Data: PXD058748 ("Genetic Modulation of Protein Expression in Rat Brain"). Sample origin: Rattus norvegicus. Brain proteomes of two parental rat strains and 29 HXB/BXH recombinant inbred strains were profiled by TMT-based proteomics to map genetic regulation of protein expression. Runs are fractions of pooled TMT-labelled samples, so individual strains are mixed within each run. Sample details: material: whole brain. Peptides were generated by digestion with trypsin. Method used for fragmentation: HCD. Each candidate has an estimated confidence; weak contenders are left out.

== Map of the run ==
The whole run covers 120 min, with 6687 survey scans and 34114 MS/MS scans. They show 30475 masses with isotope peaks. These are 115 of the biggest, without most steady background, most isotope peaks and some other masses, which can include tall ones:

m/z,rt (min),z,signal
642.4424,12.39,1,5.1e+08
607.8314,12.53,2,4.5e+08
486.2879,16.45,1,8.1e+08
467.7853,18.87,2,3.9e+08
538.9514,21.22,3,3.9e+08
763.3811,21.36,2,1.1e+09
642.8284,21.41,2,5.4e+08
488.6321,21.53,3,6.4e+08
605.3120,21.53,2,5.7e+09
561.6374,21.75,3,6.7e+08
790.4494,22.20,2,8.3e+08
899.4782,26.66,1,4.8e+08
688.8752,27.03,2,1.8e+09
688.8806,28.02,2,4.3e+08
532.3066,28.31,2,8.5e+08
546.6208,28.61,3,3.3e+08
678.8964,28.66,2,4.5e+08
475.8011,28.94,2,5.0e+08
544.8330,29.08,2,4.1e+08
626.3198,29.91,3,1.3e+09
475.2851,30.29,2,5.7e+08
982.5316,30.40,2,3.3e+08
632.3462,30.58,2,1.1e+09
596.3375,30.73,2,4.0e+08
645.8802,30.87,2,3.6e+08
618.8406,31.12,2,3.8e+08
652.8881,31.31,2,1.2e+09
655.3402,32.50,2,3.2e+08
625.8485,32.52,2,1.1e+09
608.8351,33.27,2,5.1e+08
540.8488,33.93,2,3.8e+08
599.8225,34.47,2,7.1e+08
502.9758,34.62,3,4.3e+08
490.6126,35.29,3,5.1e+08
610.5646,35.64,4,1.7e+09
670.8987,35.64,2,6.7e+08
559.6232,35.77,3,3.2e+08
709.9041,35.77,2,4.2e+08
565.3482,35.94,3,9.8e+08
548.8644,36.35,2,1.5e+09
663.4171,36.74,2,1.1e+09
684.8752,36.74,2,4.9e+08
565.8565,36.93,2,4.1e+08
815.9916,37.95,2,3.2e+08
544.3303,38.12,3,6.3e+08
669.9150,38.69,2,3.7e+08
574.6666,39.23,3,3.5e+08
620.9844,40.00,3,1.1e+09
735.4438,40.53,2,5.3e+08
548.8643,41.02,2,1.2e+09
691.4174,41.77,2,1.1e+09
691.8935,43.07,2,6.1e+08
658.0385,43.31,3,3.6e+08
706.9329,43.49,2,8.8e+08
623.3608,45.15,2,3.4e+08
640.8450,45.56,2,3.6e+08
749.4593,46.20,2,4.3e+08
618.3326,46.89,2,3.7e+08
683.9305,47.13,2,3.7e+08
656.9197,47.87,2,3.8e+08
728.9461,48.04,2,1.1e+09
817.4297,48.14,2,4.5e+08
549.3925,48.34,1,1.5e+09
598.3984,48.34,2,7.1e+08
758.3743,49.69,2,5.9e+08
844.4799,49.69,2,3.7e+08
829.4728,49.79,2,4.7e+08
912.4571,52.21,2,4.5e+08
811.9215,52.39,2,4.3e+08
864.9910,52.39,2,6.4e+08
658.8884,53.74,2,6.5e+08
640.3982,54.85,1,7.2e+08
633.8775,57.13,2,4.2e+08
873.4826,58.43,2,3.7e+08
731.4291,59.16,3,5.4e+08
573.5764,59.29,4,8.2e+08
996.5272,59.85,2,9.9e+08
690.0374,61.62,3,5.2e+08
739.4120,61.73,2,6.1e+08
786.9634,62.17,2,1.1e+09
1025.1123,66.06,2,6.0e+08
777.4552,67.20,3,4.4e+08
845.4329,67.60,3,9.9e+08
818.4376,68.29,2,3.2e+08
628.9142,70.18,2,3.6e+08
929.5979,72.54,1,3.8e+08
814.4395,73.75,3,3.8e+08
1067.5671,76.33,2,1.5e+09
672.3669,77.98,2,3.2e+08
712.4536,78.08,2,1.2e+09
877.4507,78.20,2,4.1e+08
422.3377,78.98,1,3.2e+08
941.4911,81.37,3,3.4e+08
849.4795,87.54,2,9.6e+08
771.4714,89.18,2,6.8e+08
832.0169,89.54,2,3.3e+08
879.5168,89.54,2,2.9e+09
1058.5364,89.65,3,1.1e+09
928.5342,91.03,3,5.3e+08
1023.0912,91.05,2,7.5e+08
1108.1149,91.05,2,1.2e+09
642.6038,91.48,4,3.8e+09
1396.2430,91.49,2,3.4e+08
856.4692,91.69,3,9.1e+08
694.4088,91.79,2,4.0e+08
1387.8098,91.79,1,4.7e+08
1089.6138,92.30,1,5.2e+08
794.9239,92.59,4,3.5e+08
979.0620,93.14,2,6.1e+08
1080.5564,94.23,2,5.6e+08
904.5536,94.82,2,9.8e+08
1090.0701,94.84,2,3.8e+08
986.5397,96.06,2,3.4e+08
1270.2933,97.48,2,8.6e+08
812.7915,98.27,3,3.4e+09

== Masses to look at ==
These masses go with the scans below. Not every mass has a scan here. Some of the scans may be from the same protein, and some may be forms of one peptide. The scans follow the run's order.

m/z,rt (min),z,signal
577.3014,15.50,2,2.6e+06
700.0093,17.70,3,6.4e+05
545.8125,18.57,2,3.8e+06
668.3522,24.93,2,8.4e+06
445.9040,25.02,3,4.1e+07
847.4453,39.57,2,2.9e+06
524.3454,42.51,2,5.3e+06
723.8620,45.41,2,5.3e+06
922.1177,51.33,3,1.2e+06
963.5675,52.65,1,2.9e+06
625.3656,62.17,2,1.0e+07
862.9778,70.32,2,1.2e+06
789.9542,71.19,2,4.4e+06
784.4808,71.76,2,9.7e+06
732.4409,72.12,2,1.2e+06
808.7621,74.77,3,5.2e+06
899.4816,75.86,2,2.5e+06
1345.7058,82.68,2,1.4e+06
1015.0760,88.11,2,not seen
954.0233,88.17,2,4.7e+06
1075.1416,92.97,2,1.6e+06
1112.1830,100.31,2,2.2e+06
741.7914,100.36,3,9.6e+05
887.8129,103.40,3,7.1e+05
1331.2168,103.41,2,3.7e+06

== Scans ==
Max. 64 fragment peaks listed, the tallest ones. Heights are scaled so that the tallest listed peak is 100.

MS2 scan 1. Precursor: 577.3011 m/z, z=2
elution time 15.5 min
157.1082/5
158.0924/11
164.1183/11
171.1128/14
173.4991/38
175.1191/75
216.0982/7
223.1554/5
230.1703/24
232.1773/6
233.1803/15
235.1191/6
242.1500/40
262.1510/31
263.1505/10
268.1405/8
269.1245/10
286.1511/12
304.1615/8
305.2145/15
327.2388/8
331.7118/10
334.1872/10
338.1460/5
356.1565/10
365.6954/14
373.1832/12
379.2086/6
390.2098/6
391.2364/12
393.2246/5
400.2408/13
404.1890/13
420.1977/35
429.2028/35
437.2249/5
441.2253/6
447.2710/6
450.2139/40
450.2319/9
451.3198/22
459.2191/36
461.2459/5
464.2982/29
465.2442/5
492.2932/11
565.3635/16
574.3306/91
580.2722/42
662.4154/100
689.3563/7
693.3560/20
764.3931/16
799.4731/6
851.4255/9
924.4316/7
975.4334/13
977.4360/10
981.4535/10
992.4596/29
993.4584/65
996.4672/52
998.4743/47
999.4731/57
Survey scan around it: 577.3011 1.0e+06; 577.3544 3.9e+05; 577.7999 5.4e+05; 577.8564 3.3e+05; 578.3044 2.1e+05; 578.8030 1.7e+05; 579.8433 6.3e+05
Identified fragments: 175.1191 [y1 +R], 390.2098 [y3 +SQ], 461.2459 [y4 +A], 574.3306 [y5 +L], 689.3563 [y6 +D], 465.2442 [b1 +(tmtpro)-C(cam)], 580.2722 [b2 +D], 693.3560 [b3 +L], 764.3931 [b4 +A], 851.4255 [b5 +S], 157.1082 [y1-H2O], 158.0924 [y1-NH3], 286.1511 [y2-NH3], 373.1832 [y3-NH3], 305.2145 [cleaved tag]
ID: (tmtpro)-C(cam)DLASQR, secure

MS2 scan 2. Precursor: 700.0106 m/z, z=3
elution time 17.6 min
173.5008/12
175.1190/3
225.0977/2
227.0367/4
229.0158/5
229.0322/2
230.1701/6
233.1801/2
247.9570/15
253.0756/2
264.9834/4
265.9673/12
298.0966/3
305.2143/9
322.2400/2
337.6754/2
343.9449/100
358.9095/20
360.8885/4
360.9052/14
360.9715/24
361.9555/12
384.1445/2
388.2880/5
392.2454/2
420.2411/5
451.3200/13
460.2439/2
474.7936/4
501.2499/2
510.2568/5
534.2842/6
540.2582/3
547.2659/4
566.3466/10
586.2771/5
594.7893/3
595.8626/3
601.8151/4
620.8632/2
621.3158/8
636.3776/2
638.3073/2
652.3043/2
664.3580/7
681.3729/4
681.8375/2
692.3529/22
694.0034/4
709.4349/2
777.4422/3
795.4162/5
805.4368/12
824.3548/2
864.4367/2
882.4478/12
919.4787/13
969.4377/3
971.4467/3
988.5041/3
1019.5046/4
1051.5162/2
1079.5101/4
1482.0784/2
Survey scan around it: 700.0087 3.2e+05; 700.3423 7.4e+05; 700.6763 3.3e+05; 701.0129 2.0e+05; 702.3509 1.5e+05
Identified fragments: 451.3200 [y1 +K(tmtpro)], 566.3466 [y2 +D], 681.3729 [y3 +D], 795.4162 [y4 +N], 882.4478 [y5 +S], 1019.5046 [y6 +H], 510.2568 [y6(2+)], 420.2411 [b1 +(tmtpro)-D], 534.2842 [b2 +N], 621.3158 [b3 +S], 692.3529 [b4 +A], 805.4368 [b5 +L], 919.4787 [b6 +N], 1079.5101 [b7 +C(cam)], 652.3043 [b9(2+) +HS], 824.3548 [b12(2+) +NDD], 864.4367 [y5-H2O], 501.2499 [y6-H2O(2+)], 392.2454 [a1], 664.3580 [a4], 777.4422 [a5], 1051.5162 [a7], 694.0034 [p-H2O(3+)], 305.2143 [cleaved tag]
ID: (tmtpro)-DNSALNC(cam)HSNDDK(tmtpro), secure

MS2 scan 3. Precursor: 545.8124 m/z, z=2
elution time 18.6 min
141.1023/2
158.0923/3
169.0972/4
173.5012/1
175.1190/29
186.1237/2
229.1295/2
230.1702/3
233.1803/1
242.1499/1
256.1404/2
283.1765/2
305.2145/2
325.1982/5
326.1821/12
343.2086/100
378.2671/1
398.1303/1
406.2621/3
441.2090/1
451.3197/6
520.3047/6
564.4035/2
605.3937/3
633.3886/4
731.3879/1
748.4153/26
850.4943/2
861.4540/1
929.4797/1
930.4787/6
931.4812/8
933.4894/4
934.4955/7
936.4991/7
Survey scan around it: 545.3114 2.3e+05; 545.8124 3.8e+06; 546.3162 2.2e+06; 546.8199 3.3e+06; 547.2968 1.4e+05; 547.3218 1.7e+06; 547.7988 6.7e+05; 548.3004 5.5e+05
Identified fragments: 175.1190 [y1 +R], 343.2086 [y3 +PA], 406.2621 [b1 +(tmtpro)-T], 520.3047 [b2 +N], 633.3886 [b3 +I], 748.4153 [b4 +D], 158.0923 [y1-NH3], 229.1295 [y2-NH3], 325.1982 [y3-H2O], 326.1821 [y3-NH3], 441.2090 [y4-NH3], 731.3879 [b4-NH3], 378.2671 [a1], 605.3937 [a3], 141.1023 [int. PA-CO], 169.0972 [int. PA], 305.2145 [cleaved tag]
ID: (tmtpro)-TNIDPAR, probable

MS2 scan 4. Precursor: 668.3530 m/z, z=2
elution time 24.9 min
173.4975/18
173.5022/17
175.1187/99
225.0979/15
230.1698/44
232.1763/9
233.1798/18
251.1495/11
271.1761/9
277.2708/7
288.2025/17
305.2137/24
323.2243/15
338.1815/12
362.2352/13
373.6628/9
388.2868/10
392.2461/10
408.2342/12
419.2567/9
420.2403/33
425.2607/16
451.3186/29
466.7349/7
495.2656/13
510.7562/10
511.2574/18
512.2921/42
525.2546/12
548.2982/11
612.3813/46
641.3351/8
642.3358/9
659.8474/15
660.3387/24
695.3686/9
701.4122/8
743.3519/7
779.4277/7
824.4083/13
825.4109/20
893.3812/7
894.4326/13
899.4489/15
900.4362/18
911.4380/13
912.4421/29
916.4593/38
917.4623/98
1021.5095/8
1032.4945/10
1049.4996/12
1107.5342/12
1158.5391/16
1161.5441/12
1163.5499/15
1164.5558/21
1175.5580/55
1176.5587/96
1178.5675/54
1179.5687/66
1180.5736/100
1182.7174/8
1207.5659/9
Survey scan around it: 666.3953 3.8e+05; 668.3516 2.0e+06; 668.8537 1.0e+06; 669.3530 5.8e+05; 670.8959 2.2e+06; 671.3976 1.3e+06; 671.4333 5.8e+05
Identified fragments: 175.1187 [y1 +R], 288.2025 [y2 +L], 425.2607 [y3 +H], 512.2921 [y4 +S], 641.3351 [y5 +E], 916.4593 [y7 +QF], 420.2403 [b1 +(tmtpro)-D], 548.2982 [b2 +Q], 695.3686 [b3 +F], 824.4083 [b4 +E], 911.4380 [b5 +S], 271.1761 [y2-NH3], 408.2342 [y3-NH3], 495.2656 [y4-NH3], 392.2461 [a1], 338.1815 [int. SHL], 305.2137 [cleaved tag]
ID: (tmtpro)-DQFESHLR, secure

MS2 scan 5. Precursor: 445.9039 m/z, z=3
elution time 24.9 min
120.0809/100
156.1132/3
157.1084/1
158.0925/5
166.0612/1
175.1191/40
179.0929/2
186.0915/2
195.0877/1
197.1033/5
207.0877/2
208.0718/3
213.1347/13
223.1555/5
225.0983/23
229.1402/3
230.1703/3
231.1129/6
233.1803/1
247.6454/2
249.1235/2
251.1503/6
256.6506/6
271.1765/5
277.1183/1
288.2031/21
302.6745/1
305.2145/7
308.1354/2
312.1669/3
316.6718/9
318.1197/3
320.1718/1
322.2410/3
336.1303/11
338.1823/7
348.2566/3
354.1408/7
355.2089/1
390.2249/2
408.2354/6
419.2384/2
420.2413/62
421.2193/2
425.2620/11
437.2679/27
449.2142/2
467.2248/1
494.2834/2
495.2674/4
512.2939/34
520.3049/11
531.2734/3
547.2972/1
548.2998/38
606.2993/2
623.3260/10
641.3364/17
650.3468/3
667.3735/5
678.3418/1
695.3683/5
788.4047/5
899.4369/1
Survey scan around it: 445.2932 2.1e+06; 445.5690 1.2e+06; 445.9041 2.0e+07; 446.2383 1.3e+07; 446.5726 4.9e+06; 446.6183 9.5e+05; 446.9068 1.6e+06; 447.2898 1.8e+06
Same neutral mass as scan 4, at another charge and at about the same time. Shared peaks include that scan's b1, b2, b3, y1, y2, y3, y4 and y5.
Identified fragments: 175.1191 [y1 +R], 288.2031 [y2 +L], 425.2620 [y3 +H], 213.1347 [y3(2+)], 512.2939 [y4 +S], 256.6506 [y4(2+)], 641.3364 [y5 +E], 788.4047 [y6 +F], 420.2413 [b1 +(tmtpro)-D], 548.2998 [b2 +Q], 695.3683 [b3 +F], 157.1084 [y1-H2O], 158.0925 [y1-NH3], 271.1765 [y2-NH3], 408.2354 [y3-NH3], 494.2834 [y4-H2O], 495.2674 [y4-NH3], 247.6454 [y4-H2O(2+)], 623.3260 [y5-H2O], 312.1669 [y5-H2O(2+)], 899.4369 [y7-NH3], 531.2734 [b2-NH3], 678.3418 [b3-NH3], 520.3049 [a2], 667.3735 [a3], 197.1033 [int. SH-CO], 207.0877 [int. SH-H2O], 223.1555 [int. HL-CO], 225.0983 [int. SH], 249.1235 [int. FE-CO], 251.1503 [int. HL], 277.1183 [int. FE], 320.1718 [int. SHL-H2O], 336.1303 [int. ESH-H2O], 338.1823 [int. SHL], 354.1408 [int. ESH], 467.2248 [int. ESHL], 120.0809 [F immonium], 305.2145 [cleaved tag]
ID: (tmtpro)-DQFESHLR, secure

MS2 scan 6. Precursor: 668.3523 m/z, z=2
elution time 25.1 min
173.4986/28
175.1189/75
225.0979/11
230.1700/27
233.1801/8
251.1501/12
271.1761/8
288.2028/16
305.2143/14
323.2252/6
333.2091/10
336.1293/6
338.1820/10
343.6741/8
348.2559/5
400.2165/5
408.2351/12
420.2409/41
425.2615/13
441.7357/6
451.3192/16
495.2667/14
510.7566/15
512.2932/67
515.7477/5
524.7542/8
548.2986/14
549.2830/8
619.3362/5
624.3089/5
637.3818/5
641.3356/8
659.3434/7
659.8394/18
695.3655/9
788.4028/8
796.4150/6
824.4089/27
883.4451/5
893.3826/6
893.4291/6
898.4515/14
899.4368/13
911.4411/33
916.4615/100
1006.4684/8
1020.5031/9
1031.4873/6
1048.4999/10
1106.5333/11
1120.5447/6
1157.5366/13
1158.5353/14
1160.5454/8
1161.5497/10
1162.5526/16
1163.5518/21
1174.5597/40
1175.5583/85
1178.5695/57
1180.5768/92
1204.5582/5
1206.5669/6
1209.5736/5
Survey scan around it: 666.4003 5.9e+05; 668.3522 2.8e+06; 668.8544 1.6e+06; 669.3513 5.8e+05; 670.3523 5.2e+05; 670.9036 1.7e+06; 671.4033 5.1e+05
Same neutral mass as scan 5, in a different charge state and at about the same time. Recurring here: scan 5's b2, b3, y1, y2, y3, y4, y5 and y6.
Identified fragments: 175.1189 [y1 +R], 288.2028 [y2 +L], 425.2615 [y3 +H], 512.2932 [y4 +S], 641.3356 [y5 +E], 788.4028 [y6 +F], 916.4615 [y7 +Q], 420.2409 [b1 +(tmtpro)-D], 548.2986 [b2 +Q], 695.3655 [b3 +F], 824.4089 [b4 +E], 911.4411 [b5 +S], 1048.4999 [b6 +H], 524.7542 [b6(2+)], 271.1761 [y2-NH3], 408.2351 [y3-NH3], 495.2667 [y4-NH3], 624.3089 [y5-NH3], 898.4515 [y7-H2O], 899.4368 [y7-NH3], 893.4291 [b5-H2O], 515.7477 [b6-H2O(2+)], 796.4150 [a4], 883.4451 [a5], 1020.5031 [a6], 659.3434 [p-H2O(2+)], 659.8394 [p-NH3(2+)], 225.0979 [int. SH], 251.1501 [int. HL], 338.1820 [int. SHL], 305.2143 [cleaved tag]
ID: (tmtpro)-DQFESHLR, secure

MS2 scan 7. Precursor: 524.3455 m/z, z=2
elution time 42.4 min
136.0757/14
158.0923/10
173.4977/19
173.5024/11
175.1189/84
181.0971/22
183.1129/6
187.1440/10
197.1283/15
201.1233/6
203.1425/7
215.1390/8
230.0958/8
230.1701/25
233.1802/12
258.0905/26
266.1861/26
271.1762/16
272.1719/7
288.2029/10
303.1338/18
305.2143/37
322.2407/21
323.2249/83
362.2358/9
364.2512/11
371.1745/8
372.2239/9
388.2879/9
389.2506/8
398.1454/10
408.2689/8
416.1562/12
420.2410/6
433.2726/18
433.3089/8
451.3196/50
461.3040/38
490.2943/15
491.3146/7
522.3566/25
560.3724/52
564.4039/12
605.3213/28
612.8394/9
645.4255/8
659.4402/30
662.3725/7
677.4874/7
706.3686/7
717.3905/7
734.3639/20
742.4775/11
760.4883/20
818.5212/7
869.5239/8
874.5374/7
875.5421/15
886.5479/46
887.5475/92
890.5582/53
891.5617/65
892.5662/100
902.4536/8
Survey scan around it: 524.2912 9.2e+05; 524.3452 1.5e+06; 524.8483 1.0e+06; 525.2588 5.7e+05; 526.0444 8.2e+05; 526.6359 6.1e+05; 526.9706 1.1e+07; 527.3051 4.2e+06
Identified fragments: 175.1189 [y1 +R], 288.2029 [y2 +L], 389.2506 [y3 +T], 362.2358 [b1 +(tmtpro)-G], 461.3040 [b2 +V], 560.3724 [b3 +V], 659.4402 [b4 +V], 760.4883 [b5 +T], 158.0923 [y1-NH3], 271.1762 [y2-NH3], 372.2239 [y3-NH3], 742.4775 [b5-H2O], 433.3089 [a2], 305.2143 [cleaved tag]
ID: (tmtpro)-GVVVTLR, secure

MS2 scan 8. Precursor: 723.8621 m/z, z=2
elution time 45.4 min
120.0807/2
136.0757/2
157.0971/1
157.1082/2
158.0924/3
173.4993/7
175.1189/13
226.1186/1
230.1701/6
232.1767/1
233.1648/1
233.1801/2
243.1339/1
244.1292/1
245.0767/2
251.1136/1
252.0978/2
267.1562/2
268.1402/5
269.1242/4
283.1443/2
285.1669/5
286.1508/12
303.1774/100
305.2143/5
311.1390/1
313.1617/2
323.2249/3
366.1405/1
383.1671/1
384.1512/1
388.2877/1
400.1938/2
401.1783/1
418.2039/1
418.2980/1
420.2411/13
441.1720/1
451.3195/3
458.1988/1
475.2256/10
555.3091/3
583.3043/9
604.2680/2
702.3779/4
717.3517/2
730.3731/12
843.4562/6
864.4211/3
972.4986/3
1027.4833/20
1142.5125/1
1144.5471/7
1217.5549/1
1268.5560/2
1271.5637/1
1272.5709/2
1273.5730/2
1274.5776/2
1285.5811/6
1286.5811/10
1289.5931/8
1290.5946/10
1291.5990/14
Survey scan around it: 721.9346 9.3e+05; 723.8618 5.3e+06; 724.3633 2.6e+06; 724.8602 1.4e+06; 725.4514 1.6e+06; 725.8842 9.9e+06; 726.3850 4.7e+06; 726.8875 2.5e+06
Identified fragments: 175.1189 [y1 +R], 303.1774 [y2 +Q], 418.2039 [y3 +D], 475.2256 [y4 +G], 604.2680 [y5 +E], 717.3517 [y6 +L], 864.4211 [y7 +F], 1027.4833 [y8 +Y], 420.2411 [b1 +(tmtpro)-D], 583.3043 [b2 +Y], 730.3731 [b3 +F], 843.4562 [b4 +L], 972.4986 [b5 +E], 1144.5471 [b7 +GD], 157.1082 [y1-H2O], 158.0924 [y1-NH3], 285.1669 [y2-H2O], 286.1508 [y2-NH3], 400.1938 [y3-H2O], 401.1783 [y3-NH3], 458.1988 [y4-NH3], 555.3091 [a2], 702.3779 [a3], 243.1339 [int. LE], 283.1443 [int. YF-CO], 311.1390 [int. YF], 120.0807 [F immonium], 136.0757 [Y immonium], 305.2143 [cleaved tag]
ID: (tmtpro)-DYFLEGDQR, secure

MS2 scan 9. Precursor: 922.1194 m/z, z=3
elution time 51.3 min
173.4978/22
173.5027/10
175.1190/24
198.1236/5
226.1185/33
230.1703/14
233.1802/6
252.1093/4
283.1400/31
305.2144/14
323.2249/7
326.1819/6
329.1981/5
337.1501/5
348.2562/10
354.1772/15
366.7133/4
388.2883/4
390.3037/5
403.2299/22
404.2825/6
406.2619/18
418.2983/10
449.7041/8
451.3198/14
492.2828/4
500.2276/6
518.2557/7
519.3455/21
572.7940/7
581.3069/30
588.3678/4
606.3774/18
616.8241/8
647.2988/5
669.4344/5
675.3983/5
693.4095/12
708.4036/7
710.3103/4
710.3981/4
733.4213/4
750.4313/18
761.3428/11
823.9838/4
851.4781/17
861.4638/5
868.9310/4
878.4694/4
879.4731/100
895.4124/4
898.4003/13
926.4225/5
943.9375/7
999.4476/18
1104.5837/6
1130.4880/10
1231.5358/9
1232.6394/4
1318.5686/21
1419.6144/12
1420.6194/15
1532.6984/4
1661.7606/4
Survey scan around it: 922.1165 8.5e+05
Identified fragments: 175.1190 [y1 +R], 403.2299 [y3 +LD], 518.2557 [y4 +D], 647.2988 [y5 +E], 761.3428 [y6 +N], 898.4003 [y7 +H], 449.7041 [y7(2+)], 999.4476 [y8 +T], 500.2276 [y8(2+)], 1130.4880 [y9 +M], 1231.5358 [y10 +T], 1318.5686 [y11 +S], 1419.6144 [y12 +T], 710.3103 [y12(2+)], 1532.6984 [y13 +L], 406.2619 [b1 +(tmtpro)-T], 519.3455 [b2 +I], 606.3774 [b3 +S], 693.4095 [b4 +S], 750.4313 [b5 +G], 879.4731 [b6 +E], 1104.5837 [b8 +PQ], 1232.6394 [b10 +GA], 588.3678 [b3-H2O], 675.3983 [b4-H2O], 861.4638 [b6-H2O], 851.4781 [a6], 198.1236 [int. PQ-CO], 226.1185 [int. PQ], 252.1093 [int. HN], 283.1400 [int. PQG], 354.1772 [int. PQGA], 305.2144 [cleaved tag], 1420.6194 [y12 iso1]
ID: (tmtpro)-TISSGEPQGALTSTMTHNEDLDR, secure

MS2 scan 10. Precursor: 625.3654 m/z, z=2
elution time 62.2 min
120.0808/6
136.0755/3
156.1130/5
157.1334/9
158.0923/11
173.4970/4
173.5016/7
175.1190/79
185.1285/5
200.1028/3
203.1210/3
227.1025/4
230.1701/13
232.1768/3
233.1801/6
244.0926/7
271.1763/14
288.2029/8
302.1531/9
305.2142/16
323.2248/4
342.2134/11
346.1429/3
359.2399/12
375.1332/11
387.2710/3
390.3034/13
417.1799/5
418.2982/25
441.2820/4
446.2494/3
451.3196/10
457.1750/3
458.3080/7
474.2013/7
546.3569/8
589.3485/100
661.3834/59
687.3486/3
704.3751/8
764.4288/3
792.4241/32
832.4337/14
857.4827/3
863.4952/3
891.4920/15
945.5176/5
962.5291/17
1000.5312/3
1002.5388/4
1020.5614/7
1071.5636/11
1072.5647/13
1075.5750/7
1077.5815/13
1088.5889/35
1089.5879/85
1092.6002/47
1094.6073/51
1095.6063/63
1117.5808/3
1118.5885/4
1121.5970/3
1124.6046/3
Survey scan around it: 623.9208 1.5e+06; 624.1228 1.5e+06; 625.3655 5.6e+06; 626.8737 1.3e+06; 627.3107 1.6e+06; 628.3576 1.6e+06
Identified fragments: 175.1190 [y1 +R], 288.2029 [y2 +I], 359.2399 [y3 +A], 458.3080 [y4 +V], 589.3485 [y5 +M], 704.3751 [y6 +D], 832.4337 [y7 +Q], 418.2982 [b1 +(tmtpro)-I], 546.3569 [b2 +Q], 661.3834 [b3 +D], 792.4241 [b4 +M], 891.4920 [b5 +V], 962.5291 [b6 +A], 158.0923 [y1-NH3], 271.1763 [y2-NH3], 342.2134 [y3-NH3], 441.2820 [y4-NH3], 687.3486 [y6-NH3], 390.3034 [a1], 764.4288 [a4], 863.4952 [a5], 157.1334 [int. AI-CO], 185.1285 [int. AI], 244.0926 [int. QD], 302.1531 [int. MVA], 346.1429 [int. DMV], 375.1332 [int. QDM], 417.1799 [int. DMVA], 474.2013 [int. QDMV], 305.2142 [cleaved tag]
ID: (tmtpro)-IQDMVAIR, secure

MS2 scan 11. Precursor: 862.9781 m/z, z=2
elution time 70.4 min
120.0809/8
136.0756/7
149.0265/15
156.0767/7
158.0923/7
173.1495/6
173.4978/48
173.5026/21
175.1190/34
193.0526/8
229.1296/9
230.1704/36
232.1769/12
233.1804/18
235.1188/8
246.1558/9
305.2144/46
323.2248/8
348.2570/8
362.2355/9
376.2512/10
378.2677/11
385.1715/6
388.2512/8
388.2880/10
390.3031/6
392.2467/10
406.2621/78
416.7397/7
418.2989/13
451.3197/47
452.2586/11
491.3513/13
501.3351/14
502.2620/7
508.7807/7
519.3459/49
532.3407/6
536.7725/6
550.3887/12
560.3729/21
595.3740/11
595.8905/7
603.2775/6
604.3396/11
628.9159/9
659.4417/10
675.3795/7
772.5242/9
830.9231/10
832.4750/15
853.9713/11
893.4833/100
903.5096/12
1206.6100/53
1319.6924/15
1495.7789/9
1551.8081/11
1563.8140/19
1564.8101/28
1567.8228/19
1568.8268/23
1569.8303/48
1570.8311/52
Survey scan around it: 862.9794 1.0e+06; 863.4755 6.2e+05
Identified fragments: 175.1190 [y1 +R], 246.1558 [y2 +A], 604.3396 [y6], 675.3795 [y7 +A], 893.4833 [y9 +AF], 1206.6100 [y12 +PTD], 1319.6924 [y13 +L], 406.2621 [b1 +(tmtpro)-T], 519.3459 [b2 +L], 832.4750 [b5 +PTD], 903.5096 [b6 +A], 158.0923 [y1-NH3], 229.1296 [y2-NH3], 501.3351 [b2-H2O], 378.2677 [a1], 491.3513 [a2], 853.9713 [p-H2O(2+)], 385.1715 [int. PTDA], 603.2775 [int. PTDAFA], 120.0809 [F immonium], 305.2144 [cleaved tag]
ID: (tmtpro)-TLPTDAFAGTSLAR, secure

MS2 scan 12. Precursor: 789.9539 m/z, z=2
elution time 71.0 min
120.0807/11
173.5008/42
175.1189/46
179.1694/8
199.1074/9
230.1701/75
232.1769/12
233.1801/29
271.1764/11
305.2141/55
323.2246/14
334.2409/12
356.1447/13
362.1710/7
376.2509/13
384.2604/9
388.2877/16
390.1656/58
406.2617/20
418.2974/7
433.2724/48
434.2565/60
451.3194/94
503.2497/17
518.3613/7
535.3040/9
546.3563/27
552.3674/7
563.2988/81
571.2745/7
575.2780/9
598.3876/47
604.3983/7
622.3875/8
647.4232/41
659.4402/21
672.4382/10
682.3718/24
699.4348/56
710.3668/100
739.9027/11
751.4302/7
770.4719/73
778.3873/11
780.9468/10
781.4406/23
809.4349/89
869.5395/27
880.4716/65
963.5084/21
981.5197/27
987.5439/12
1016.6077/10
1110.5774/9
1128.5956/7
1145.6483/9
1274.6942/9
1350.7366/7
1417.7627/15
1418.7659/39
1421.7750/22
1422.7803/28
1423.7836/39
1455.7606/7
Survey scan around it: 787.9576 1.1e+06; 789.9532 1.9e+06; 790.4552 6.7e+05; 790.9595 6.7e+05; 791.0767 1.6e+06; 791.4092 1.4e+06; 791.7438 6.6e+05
Identified fragments: 451.3194 [y1 +K(tmtpro)], 598.3876 [y2 +F], 699.4348 [y3 +T], 770.4719 [y4 +A], 869.5395 [y5 +V], 1016.6077 [y6 +F], 1145.6483 [y7 +E], 434.2565 [b1 +(tmtpro)-E], 563.2988 [b2 +E], 710.3668 [b3 +F], 809.4349 [b4 +V], 880.4716 [b5 +A], 981.5197 [b6 +T], 1128.5956 [b7 +F], 963.5084 [b6-H2O], 1110.5774 [b7-H2O], 406.2617 [a1], 535.3040 [a2], 682.3718 [a3], 780.9468 [p-H2O(2+)], 781.4406 [p-NH3(2+)], 120.0807 [F immonium], 305.2141 [cleaved tag]
ID: (tmtpro)-EEFVATFK(tmtpro), secure
Probably co-isolated: (tmtpro)-SGVDDHPEELSLLVPTSDR, 3+, precursor 790.74. Ions: 175.1189 [y1], 575.2780 [y5], 778.3873 [b5], 987.5439 [y9], 1455.7606 [y13]

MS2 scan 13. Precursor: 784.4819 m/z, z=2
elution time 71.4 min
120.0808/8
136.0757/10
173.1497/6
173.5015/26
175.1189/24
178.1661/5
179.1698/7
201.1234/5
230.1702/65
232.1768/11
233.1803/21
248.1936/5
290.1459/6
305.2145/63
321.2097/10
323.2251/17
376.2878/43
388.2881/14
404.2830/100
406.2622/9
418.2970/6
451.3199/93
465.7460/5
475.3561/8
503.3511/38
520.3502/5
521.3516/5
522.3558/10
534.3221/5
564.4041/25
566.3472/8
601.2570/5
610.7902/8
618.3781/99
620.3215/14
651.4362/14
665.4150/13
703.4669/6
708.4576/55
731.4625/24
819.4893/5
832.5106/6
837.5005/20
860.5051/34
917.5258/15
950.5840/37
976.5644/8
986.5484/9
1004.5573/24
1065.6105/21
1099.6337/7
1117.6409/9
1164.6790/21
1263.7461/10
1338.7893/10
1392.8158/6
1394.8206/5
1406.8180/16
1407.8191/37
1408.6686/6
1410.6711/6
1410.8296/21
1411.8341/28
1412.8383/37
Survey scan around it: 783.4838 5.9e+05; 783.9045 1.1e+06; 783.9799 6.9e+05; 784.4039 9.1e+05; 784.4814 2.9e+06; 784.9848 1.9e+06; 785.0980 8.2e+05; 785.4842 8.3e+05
Identified fragments: 451.3199 [y1 +K(tmtpro)], 564.4041 [y2 +L], 651.4362 [y3 +S], 708.4576 [y4 +G], 837.5005 [y5 +E], 950.5840 [y6 +L], 1065.6105 [y7 +D], 1164.6790 [y8 +V], 404.2830 [b1 +(tmtpro)-V], 503.3511 [b2 +V], 618.3781 [b3 +D], 731.4625 [b4 +L], 860.5051 [b5 +E], 917.5258 [b6 +G], 1004.5573 [b7 +S], 1117.6409 [b8 +L], 819.4893 [y5-H2O], 986.5484 [b7-H2O], 1099.6337 [b8-H2O], 376.2878 [a1], 475.3561 [a2], 703.4669 [a4], 832.5106 [a5], 976.5644 [a7], 201.1234 [int. SL], 305.2145 [cleaved tag]
ID: (tmtpro)-VVDLEGSLK(tmtpro), secure

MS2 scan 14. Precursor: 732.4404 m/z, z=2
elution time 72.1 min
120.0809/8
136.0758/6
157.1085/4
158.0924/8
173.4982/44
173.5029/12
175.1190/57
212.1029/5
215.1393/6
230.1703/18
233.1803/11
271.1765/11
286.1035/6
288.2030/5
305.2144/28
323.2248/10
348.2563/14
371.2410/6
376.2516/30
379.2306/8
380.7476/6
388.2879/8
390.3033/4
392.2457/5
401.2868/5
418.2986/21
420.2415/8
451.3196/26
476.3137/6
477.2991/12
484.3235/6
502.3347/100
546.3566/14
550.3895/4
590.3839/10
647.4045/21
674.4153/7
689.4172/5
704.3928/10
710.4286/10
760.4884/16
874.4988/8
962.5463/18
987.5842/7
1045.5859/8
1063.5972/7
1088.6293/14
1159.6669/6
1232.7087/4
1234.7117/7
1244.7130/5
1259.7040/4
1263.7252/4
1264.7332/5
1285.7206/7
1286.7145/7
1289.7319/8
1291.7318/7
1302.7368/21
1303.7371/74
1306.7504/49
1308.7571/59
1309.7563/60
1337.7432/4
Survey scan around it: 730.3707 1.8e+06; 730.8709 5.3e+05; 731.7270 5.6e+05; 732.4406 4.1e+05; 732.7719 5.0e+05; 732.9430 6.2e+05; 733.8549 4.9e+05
Identified fragments: 175.1190 [y1 +R], 288.2030 [y2 +I], 401.2868 [y3 +L], 502.3347 [y4 +T], 704.3928 [y6 +SD], 874.4988 [y8 +GI], 987.5842 [y9 +L], 1088.6293 [y10 +T], 376.2516 [b1 +(tmtpro)-A], 477.2991 [b2 +T], 590.3839 [b3 +L], 647.4045 [b4 +G], 760.4884 [b5 +I], 962.5463 [b7 +SD], 1063.5972 [b8 +T], 157.1085 [y1-H2O], 158.0924 [y1-NH3], 271.1765 [y2-NH3], 484.3235 [y4-H2O], 1045.5859 [b8-H2O], 348.2563 [a1], 305.2144 [cleaved tag]
ID: (tmtpro)-ATLGISDTLIR, secure

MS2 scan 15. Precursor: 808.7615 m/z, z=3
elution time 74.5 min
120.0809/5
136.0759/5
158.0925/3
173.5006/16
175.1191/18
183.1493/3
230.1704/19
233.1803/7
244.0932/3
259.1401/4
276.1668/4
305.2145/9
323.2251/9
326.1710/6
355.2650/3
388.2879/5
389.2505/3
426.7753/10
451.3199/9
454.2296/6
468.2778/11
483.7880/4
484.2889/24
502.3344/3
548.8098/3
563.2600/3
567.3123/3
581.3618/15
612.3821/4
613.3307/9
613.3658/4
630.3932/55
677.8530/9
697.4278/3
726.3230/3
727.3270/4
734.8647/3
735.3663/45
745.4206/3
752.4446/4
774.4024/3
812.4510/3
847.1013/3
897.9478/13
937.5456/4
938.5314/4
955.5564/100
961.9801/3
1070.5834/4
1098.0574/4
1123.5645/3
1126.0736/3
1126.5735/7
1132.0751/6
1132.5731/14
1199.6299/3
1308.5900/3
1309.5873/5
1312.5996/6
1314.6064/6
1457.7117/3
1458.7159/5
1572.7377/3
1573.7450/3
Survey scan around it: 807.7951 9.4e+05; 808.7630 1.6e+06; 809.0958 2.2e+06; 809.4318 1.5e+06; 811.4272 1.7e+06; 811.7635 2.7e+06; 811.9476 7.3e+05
Identified fragments: 175.1191 [y1 +R], 276.1668 [y2 +T], 389.2505 [y3 +I], 502.3344 [y4 +L], 630.3932 [y5 +Q], 745.4206 [y6 +D], 955.5564 [y8 +PL], 1070.5834 [y9 +D], 1199.6299 [y10 +E], 1457.7117 [y12 +EE], 1572.7377 [y13 +D], 563.2600 [y14(3+) +D], 426.7753 [b2(2+) +(tmtpro)-K(tmtpro)D], 484.2889 [b3(2+) +D], 548.8098 [b4(2+) +E], 613.3307 [b5(2+) +E], 677.8530 [b6(2+) +E], 735.3663 [b7(2+) +D], 897.9478 [b10(2+) +PLD], 961.9801 [b11(2+) +Q], 158.0925 [y1-NH3], 259.1401 [y2-NH3], 612.3821 [y5-H2O], 613.3658 [y5-NH3], 937.5456 [y8-H2O], 938.5314 [y8-NH3], 244.0932 [int. DQ], 326.1710 [int. DPL], 454.2296 [int. PLDQ], 567.3123 [int. PLDQL], 305.2145 [cleaved tag], 1458.7159 [y12 iso1], 1573.7450 [y13 iso1]
ID: (tmtpro)-K(tmtpro)DDEEEDPLDQLITR, secure

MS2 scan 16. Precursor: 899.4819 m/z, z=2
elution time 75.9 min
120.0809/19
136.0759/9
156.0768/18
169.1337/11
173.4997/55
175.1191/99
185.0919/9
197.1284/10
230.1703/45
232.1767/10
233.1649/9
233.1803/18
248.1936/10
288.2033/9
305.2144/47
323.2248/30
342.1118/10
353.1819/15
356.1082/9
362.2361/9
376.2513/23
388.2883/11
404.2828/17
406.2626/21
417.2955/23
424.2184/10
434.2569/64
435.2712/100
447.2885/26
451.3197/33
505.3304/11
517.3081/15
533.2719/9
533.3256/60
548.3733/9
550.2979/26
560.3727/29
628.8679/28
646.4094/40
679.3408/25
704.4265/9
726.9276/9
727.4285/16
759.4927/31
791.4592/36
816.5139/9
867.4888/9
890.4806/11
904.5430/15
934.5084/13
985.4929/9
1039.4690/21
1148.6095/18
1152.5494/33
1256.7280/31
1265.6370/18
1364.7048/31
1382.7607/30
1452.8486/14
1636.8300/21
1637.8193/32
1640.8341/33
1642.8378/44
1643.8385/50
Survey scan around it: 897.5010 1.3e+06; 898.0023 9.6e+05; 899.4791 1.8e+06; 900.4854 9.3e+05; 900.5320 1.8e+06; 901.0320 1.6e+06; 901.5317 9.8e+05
Identified fragments: 175.1191 [y1 +R], 288.2033 [y2 +I], 435.2712 [y3 +F], 550.2979 [y4 +D], 679.3408 [y5 +E], 1039.4690 [y9], 1152.5494 [y10 +L], 1265.6370 [y11 +I], 1364.7048 [y12 +V], 434.2569 [b1 +(tmtpro)-E], 533.3256 [b2 +V], 646.4094 [b3 +I], 759.4927 [b4 +L], 816.5139 [b5 +G], 533.2719 [y4-NH3], 406.2626 [a1], 505.3304 [a2], 890.4806 [p-H2O(2+)], 120.0809 [F immonium], 305.2144 [cleaved tag]
ID: (tmtpro)-EVILGSSEEDFIR, secure

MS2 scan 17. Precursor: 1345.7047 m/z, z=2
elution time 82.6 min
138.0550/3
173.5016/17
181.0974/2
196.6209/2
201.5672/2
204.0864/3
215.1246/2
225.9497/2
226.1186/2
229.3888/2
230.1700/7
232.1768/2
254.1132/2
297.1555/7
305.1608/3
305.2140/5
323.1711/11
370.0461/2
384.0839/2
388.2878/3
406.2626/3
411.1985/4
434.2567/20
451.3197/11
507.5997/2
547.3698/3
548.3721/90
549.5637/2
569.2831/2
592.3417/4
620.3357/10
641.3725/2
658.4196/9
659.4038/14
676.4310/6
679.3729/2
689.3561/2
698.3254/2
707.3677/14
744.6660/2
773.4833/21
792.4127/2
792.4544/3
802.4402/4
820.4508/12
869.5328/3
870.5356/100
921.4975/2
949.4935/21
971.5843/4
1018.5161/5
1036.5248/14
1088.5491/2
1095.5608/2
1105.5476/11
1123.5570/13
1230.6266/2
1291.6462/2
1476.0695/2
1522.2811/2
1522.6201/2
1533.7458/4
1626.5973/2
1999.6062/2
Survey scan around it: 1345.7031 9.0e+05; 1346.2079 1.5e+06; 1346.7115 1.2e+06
Identified fragments: 451.3197 [y1 +K(tmtpro)], 548.3721 [y2 +P], 676.4310 [y3 +Q], 773.4833 [y4 +P], 870.5356 [y5 +P], 971.5843 [y6 +T], 434.2567 [b1 +(tmtpro)-E], 620.3357 [b2 +W], 707.3677 [b3 +S], 820.4508 [b4 +L], 949.4935 [b5 +E], 1036.5248 [b6 +S], 1123.5570 [b7 +S], 1291.6462 [b9 +PA], 1533.7458 [b11 +QN], 658.4196 [y3-H2O], 659.4038 [y3-NH3], 689.3561 [b3-H2O], 802.4402 [b4-H2O], 1018.5161 [b6-H2O], 1105.5476 [b7-H2O], 406.2626 [a1], 592.3417 [a2], 679.3729 [a3], 792.4544 [a4], 921.4975 [a5], 1095.5608 [a7], 226.1186 [int. PQ], 297.1555 [int. PAQ], 323.1711 [int. PPQ], 411.1985 [int. PAQN], 698.3254 [int. PAQNWT], 305.2140 [cleaved tag]
ID: (tmtpro)-EWSLESSPAQNWTPPQPK(tmtpro), secure

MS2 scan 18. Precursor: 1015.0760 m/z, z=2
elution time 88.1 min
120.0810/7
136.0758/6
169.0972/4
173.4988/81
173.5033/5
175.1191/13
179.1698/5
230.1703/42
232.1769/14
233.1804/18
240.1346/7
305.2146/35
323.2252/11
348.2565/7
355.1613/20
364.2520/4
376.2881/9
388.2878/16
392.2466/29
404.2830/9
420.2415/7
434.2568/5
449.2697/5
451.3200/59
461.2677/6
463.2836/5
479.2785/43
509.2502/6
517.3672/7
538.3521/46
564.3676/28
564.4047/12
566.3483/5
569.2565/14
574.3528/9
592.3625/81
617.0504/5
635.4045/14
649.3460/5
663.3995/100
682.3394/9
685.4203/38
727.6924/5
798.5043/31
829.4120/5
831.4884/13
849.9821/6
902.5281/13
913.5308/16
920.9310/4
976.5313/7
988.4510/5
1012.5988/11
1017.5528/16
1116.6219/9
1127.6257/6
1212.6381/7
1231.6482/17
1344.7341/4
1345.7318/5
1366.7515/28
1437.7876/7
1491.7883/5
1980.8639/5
Identified fragments: 451.3200 [y1 +K(tmtpro)], 538.3521 [y2 +S], 685.4203 [y3 +F], 798.5043 [y4 +I], 913.5308 [y5 +D], 1012.5988 [y6 +V], 1127.6257 [y7 +D], 1366.7515 [y10 +PAA], 1437.7876 [y11 +A], 392.2466 [b1 +(tmtpro)-S], 479.2785 [b2 +S], 592.3625 [b3 +L], 663.3995 [b4 +A], 831.4884 [b6 +PA], 902.5281 [b7 +A], 1017.5528 [b8 +D], 1116.6219 [b9 +V], 1231.6482 [b10 +D], 1344.7341 [b11 +I], 1491.7883 [b12 +F], 461.2677 [b2-H2O], 574.3528 [b3-H2O], 364.2520 [a1], 564.3676 [a3], 635.4045 [a4], 169.0972 [int. AP], 240.1346 [int. APA], 355.1613 [int. PAAD], 569.2565 [int. PAADVD], 120.0810 [F immonium], 305.2146 [cleaved tag], 1345.7318 [b11 iso1]
ID: (tmtpro)-SSLAPAADVDIFSK(tmtpro), secure

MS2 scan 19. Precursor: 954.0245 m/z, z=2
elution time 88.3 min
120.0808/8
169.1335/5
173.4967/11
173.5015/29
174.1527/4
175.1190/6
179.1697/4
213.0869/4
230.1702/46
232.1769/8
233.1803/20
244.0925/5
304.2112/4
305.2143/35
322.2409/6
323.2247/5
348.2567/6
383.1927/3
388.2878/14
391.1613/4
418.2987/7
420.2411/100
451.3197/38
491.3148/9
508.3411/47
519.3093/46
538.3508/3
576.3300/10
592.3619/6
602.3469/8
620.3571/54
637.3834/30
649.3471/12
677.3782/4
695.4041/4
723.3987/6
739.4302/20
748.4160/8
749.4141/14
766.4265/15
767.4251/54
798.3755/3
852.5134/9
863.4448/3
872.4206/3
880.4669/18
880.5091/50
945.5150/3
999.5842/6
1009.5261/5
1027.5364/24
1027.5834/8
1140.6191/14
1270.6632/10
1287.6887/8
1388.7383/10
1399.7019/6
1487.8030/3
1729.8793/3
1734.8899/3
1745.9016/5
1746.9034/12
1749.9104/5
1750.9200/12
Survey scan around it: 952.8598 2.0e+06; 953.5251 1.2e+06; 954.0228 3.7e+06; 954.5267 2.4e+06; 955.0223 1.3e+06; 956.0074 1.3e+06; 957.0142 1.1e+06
Identified fragments: 451.3197 [y1 +K(tmtpro)], 508.3411 [y2 +G], 637.3834 [y3 +E], 766.4265 [y4 +E], 880.4669 [y5 +N], 1027.5364 [y6 +F], 1140.6191 [y7 +L], 1287.6887 [y8 +F], 1388.7383 [y9 +T], 1487.8030 [y10 +V], 420.2411 [b1 +(tmtpro)-D], 519.3093 [b2 +V], 620.3571 [b3 +T], 767.4251 [b4 +F], 880.5091 [b5 +L], 1027.5834 [b6 +F], 1270.6632 [b8 +NE], 1399.7019 [b9 +E], 748.4160 [y4-H2O], 863.4448 [y5-NH3], 1009.5261 [y6-H2O], 602.3469 [b3-H2O], 749.4141 [b4-H2O], 491.3148 [a2], 592.3619 [a3], 739.4302 [a4], 852.5134 [a5], 999.5842 [a6], 945.5150 [p-NH3(2+)], 244.0925 [int. NE], 391.1613 [int. FNE], 120.0808 [F immonium], 305.2143 [cleaved tag]
ID: (tmtpro)-DVTFLFNEEGK(tmtpro), secure

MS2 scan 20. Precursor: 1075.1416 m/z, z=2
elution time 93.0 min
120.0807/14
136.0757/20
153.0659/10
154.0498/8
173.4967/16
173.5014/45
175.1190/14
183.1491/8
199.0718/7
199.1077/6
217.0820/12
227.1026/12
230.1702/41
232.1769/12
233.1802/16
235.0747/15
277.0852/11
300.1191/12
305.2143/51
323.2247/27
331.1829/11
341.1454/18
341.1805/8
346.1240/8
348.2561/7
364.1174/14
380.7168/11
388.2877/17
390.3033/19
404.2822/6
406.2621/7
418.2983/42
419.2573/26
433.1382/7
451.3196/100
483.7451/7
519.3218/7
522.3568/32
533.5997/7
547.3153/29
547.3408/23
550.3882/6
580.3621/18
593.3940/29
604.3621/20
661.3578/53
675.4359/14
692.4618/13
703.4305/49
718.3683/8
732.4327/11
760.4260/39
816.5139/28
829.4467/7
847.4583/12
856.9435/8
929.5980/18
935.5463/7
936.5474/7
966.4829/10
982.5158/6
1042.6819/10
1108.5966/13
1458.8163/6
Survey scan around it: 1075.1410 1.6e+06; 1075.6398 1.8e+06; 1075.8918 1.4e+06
Identified fragments: 451.3196 [y1 +K(tmtpro)], 522.3568 [y2 +A], 593.3940 [y3 +A], 692.4618 [y4 +V], 935.5463 [y6 +QD], 418.2983 [b1 +(tmtpro)-L], 547.3408 [b2 +E], 604.3621 [b3 +G], 703.4305 [b4 +V], 816.5139 [b5 +I], 929.5980 [b6 +L], 1042.6819 [b7 +L], 675.4359 [y4-NH3], 390.3033 [a1], 305.2143 [cleaved tag], 936.5474 [y6 iso1]
ID: (tmtpro)-LEGVILLGDQDVAAK(tmtpro), secure

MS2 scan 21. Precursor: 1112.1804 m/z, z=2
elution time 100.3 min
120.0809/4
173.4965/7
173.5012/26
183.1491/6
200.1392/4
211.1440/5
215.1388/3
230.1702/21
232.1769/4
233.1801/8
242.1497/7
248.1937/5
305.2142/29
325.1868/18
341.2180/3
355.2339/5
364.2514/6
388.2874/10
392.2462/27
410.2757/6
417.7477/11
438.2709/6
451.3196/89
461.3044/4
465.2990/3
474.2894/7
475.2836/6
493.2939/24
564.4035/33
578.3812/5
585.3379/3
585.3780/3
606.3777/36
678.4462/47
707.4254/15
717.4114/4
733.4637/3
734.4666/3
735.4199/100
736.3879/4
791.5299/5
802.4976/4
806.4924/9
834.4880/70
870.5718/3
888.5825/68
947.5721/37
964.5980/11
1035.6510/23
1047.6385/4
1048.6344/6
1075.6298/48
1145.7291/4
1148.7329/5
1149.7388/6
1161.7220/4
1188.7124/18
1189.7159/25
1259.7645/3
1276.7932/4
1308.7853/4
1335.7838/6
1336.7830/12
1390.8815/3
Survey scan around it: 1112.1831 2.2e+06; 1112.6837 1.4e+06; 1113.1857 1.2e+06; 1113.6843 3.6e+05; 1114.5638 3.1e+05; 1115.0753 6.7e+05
Identified fragments: 451.3196 [y1 +K(tmtpro)], 564.4035 [y2 +I], 678.4462 [y3 +N], 791.5299 [y4 +I], 888.5825 [y5 +P], 1035.6510 [y6 +F], 1148.7329 [y7 +L], 1276.7932 [y8 +Q], 392.2462 [b1 +(tmtpro)-S], 493.2939 [b2 +T], 606.3777 [b3 +L], 735.4199 [b4 +E], 834.4880 [b5 +V], 947.5721 [b6 +L], 1075.6298 [b7 +Q], 1188.7124 [b8 +L], 1335.7838 [b9 +F], 1259.7645 [y8-NH3], 475.2836 [b2-H2O], 717.4114 [b4-H2O], 364.2514 [a1], 465.2990 [a2], 578.3812 [a3], 707.4254 [a4], 806.4924 [a5], 1047.6385 [a7], 183.1491 [int. PI-CO], 211.1440 [int. PI], 215.1388 [int. TL], 242.1497 [int. LQ], 325.1868 [int. PIN], 341.2180 [int. VLQ], 355.2339 [int. LQL], 438.2709 [int. PINI], 120.0809 [F immonium], 305.2142 [cleaved tag], 1149.7388 [y7 iso1], 1189.7159 [b8 iso1]
ID: (tmtpro)-STLEVLQLFPINIK(tmtpro), secure

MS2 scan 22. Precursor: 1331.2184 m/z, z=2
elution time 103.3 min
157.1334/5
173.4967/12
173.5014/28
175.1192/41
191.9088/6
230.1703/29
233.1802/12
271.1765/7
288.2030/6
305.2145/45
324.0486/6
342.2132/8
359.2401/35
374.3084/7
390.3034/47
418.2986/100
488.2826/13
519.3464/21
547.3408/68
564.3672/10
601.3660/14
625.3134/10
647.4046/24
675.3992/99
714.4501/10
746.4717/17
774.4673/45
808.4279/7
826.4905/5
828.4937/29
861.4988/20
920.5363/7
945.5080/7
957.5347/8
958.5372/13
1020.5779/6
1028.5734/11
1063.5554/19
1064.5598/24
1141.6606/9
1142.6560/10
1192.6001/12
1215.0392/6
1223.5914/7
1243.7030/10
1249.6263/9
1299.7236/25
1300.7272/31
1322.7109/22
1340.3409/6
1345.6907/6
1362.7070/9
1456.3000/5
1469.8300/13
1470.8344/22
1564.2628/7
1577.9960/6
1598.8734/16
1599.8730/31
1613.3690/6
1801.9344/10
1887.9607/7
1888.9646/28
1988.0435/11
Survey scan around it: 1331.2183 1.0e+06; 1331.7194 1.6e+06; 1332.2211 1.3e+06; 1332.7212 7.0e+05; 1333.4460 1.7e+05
Identified fragments: 175.1192 [y1 +R], 288.2030 [y2 +L], 359.2401 [y3 +A], 488.2826 [y4 +E], 601.3660 [y5 +L], 714.4501 [y6 +L], 828.4937 [y7 +N], 957.5347 [y8 +E], 1028.5734 [y9 +A], 1141.6606 [y10 +L], 1299.7236 [y12 +GT], 1469.8300 [y14 +GI], 1598.8734 [y15 +E], 1887.9607 [y18 +SSD], 418.2986 [b1 +(tmtpro)-L], 547.3408 [b2 +E], 675.3992 [b3 +Q], 774.4673 [b4 +V], 861.4988 [b5 +S], 1063.5554 [b7 +SD], 1192.6001 [b8 +E], 1249.6263 [b9 +G], 1362.7070 [b10 +I], 271.1765 [y2-NH3], 342.2132 [y3-NH3], 1345.6907 [b10-NH3], 390.3034 [a1], 519.3464 [a2], 647.4046 [a3], 746.4717 [a4], 1322.7109 [p-NH3(2+)], 305.2145 [cleaved tag], 1064.5598 [b7 iso1], 1142.6560 [y10 iso1], 1300.7272 [y12 iso1], 1470.8344 [y14 iso1], 1599.8730 [y15 iso1]
ID: (tmtpro)-LEQVSSDEGIGTLAENLLEALR, secure

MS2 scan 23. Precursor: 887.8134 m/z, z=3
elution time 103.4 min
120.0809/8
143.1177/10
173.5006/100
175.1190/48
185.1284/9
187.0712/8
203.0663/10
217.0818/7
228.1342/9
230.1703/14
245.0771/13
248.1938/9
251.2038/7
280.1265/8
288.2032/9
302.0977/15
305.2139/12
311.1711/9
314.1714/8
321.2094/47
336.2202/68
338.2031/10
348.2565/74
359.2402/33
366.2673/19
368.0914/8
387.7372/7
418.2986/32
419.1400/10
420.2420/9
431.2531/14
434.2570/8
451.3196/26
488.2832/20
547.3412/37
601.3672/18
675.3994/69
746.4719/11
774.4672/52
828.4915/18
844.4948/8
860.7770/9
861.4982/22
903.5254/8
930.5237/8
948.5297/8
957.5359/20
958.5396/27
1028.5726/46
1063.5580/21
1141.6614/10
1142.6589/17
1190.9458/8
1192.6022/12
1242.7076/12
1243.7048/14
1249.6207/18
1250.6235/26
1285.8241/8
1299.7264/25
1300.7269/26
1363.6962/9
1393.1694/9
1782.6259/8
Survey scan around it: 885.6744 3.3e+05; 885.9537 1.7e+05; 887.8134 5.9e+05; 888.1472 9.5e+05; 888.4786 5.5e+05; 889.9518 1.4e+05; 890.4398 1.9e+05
Same neutral mass as scan 22, in a different charge state and at about the same time. The peaks in common include scan 22's y3, y4, y5, y7, y8, y9, y10 and y12.
Identified fragments: 175.1190 [y1 +R], 288.2032 [y2 +L], 359.2402 [y3 +A], 488.2832 [y4 +E], 601.3672 [y5 +L], 828.4915 [y7 +NL], 957.5359 [y8 +E], 1028.5726 [y9 +A], 1141.6614 [y10 +L], 1242.7076 [y11 +T], 1299.7264 [y12 +G], 418.2986 [b1 +(tmtpro)-L], 547.3412 [b2 +E], 675.3994 [b3 +Q], 774.4672 [b4 +V], 861.4982 [b5 +S], 948.5297 [b6 +S], 1063.5580 [b7 +D], 1192.6022 [b8 +E], 1249.6207 [b9 +G], 930.5237 [b6-H2O], 746.4719 [a4], 185.1284 [int. LA], 187.0712 [int. EG], 203.0663 [int. SD], 217.0818 [int. DE-CO], 228.1342 [int. QV], 245.0771 [int. DE], 302.0977 [int. DEG], 314.1714 [int. LAE], 419.1400 [int. SSDE], 305.2139 [cleaved tag], 1243.7048 [y11 iso1], 1250.6235 [b9 iso1], 1300.7269 [y12 iso1]
ID: (tmtpro)-LEQVSSDEGIGTLAENLLEALR, secure

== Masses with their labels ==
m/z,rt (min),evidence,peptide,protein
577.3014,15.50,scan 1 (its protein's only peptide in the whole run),(tmtpro)-C(cam)DLASQR,Rab39a (rests on one peptide)
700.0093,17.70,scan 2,(tmtpro)-DNSALNC(cam)HSNDDK(tmtpro),Hectd1
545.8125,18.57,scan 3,(tmtpro)-TNIDPAR,Cep76
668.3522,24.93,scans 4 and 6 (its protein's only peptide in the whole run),(tmtpro)-DQFESHLR,Asah1 (rests on one peptide)
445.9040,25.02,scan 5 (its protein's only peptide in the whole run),(tmtpro)-DQFESHLR,Asah1 (rests on one peptide)
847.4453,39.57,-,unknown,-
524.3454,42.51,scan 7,(tmtpro)-GVVVTLR,Hectd1
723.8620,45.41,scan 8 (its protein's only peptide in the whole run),(tmtpro)-DYFLEGDQR,Vps33b (rests on one peptide)
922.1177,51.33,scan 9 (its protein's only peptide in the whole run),(tmtpro)-TISSGEPQGALTSTMTHNEDLDR,Ccdc93 (rests on one peptide)
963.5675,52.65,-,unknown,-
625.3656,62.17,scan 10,(tmtpro)-IQDMVAIR,Ubr4
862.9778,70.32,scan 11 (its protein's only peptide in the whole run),(tmtpro)-TLPTDAFAGTSLAR,Slitrk3 (rests on one peptide)
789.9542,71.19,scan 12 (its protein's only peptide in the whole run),(tmtpro)-EEFVATFK(tmtpro),Nrxn2 (rests on one peptide)
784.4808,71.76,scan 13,(tmtpro)-VVDLEGSLK(tmtpro),Lrrc47
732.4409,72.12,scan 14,(tmtpro)-ATLGISDTLIR,Cth
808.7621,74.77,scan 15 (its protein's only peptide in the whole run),(tmtpro)-K(tmtpro)DDEEEDPLDQLITR,Coa4 (rests on one peptide)
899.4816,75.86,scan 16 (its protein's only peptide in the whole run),(tmtpro)-EVILGSSEEDFIR,Pikfyve (rests on one peptide)
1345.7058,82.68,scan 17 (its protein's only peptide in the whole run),(tmtpro)-EWSLESSPAQNWTPPQPK(tmtpro),Arfgap1 (rests on one peptide)
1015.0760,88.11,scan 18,(tmtpro)-SSLAPAADVDIFSK(tmtpro),RCG55996 (A6IAZ6)
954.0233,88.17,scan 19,(tmtpro)-DVTFLFNEEGK(tmtpro),Ubr4
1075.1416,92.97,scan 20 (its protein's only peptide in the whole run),(tmtpro)-LEGVILLGDQDVAAK(tmtpro),Ahnak2 (rests on one peptide)
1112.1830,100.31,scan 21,(tmtpro)-STLEVLQLFPINIK(tmtpro),Ubr4
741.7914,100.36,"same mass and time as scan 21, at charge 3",(tmtpro)-STLEVLQLFPINIK(tmtpro),Ubr4
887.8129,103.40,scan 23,(tmtpro)-LEQVSSDEGIGTLAENLLEALR,Ubr4
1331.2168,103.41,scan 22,(tmtpro)-LEQVSSDEGIGTLAENLLEALR,Ubr4

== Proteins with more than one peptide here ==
- Scans 2 and 7: 2 peptides of E3 ubiquitin-protein ligase (Hectd1, D3ZLS5). These scans cover residues 854-860 and 1121-1133 of its 2610 residues.
- Scans 10, 19, 21, 22 and 23: 4 peptides of E3 ubiquitin-protein ligase UBR4 (Ubr4, Q2TL32). These scans cover residues 2048-2058, 2139-2152, 2211-2218 and 4762-4783 of its 5194 residues.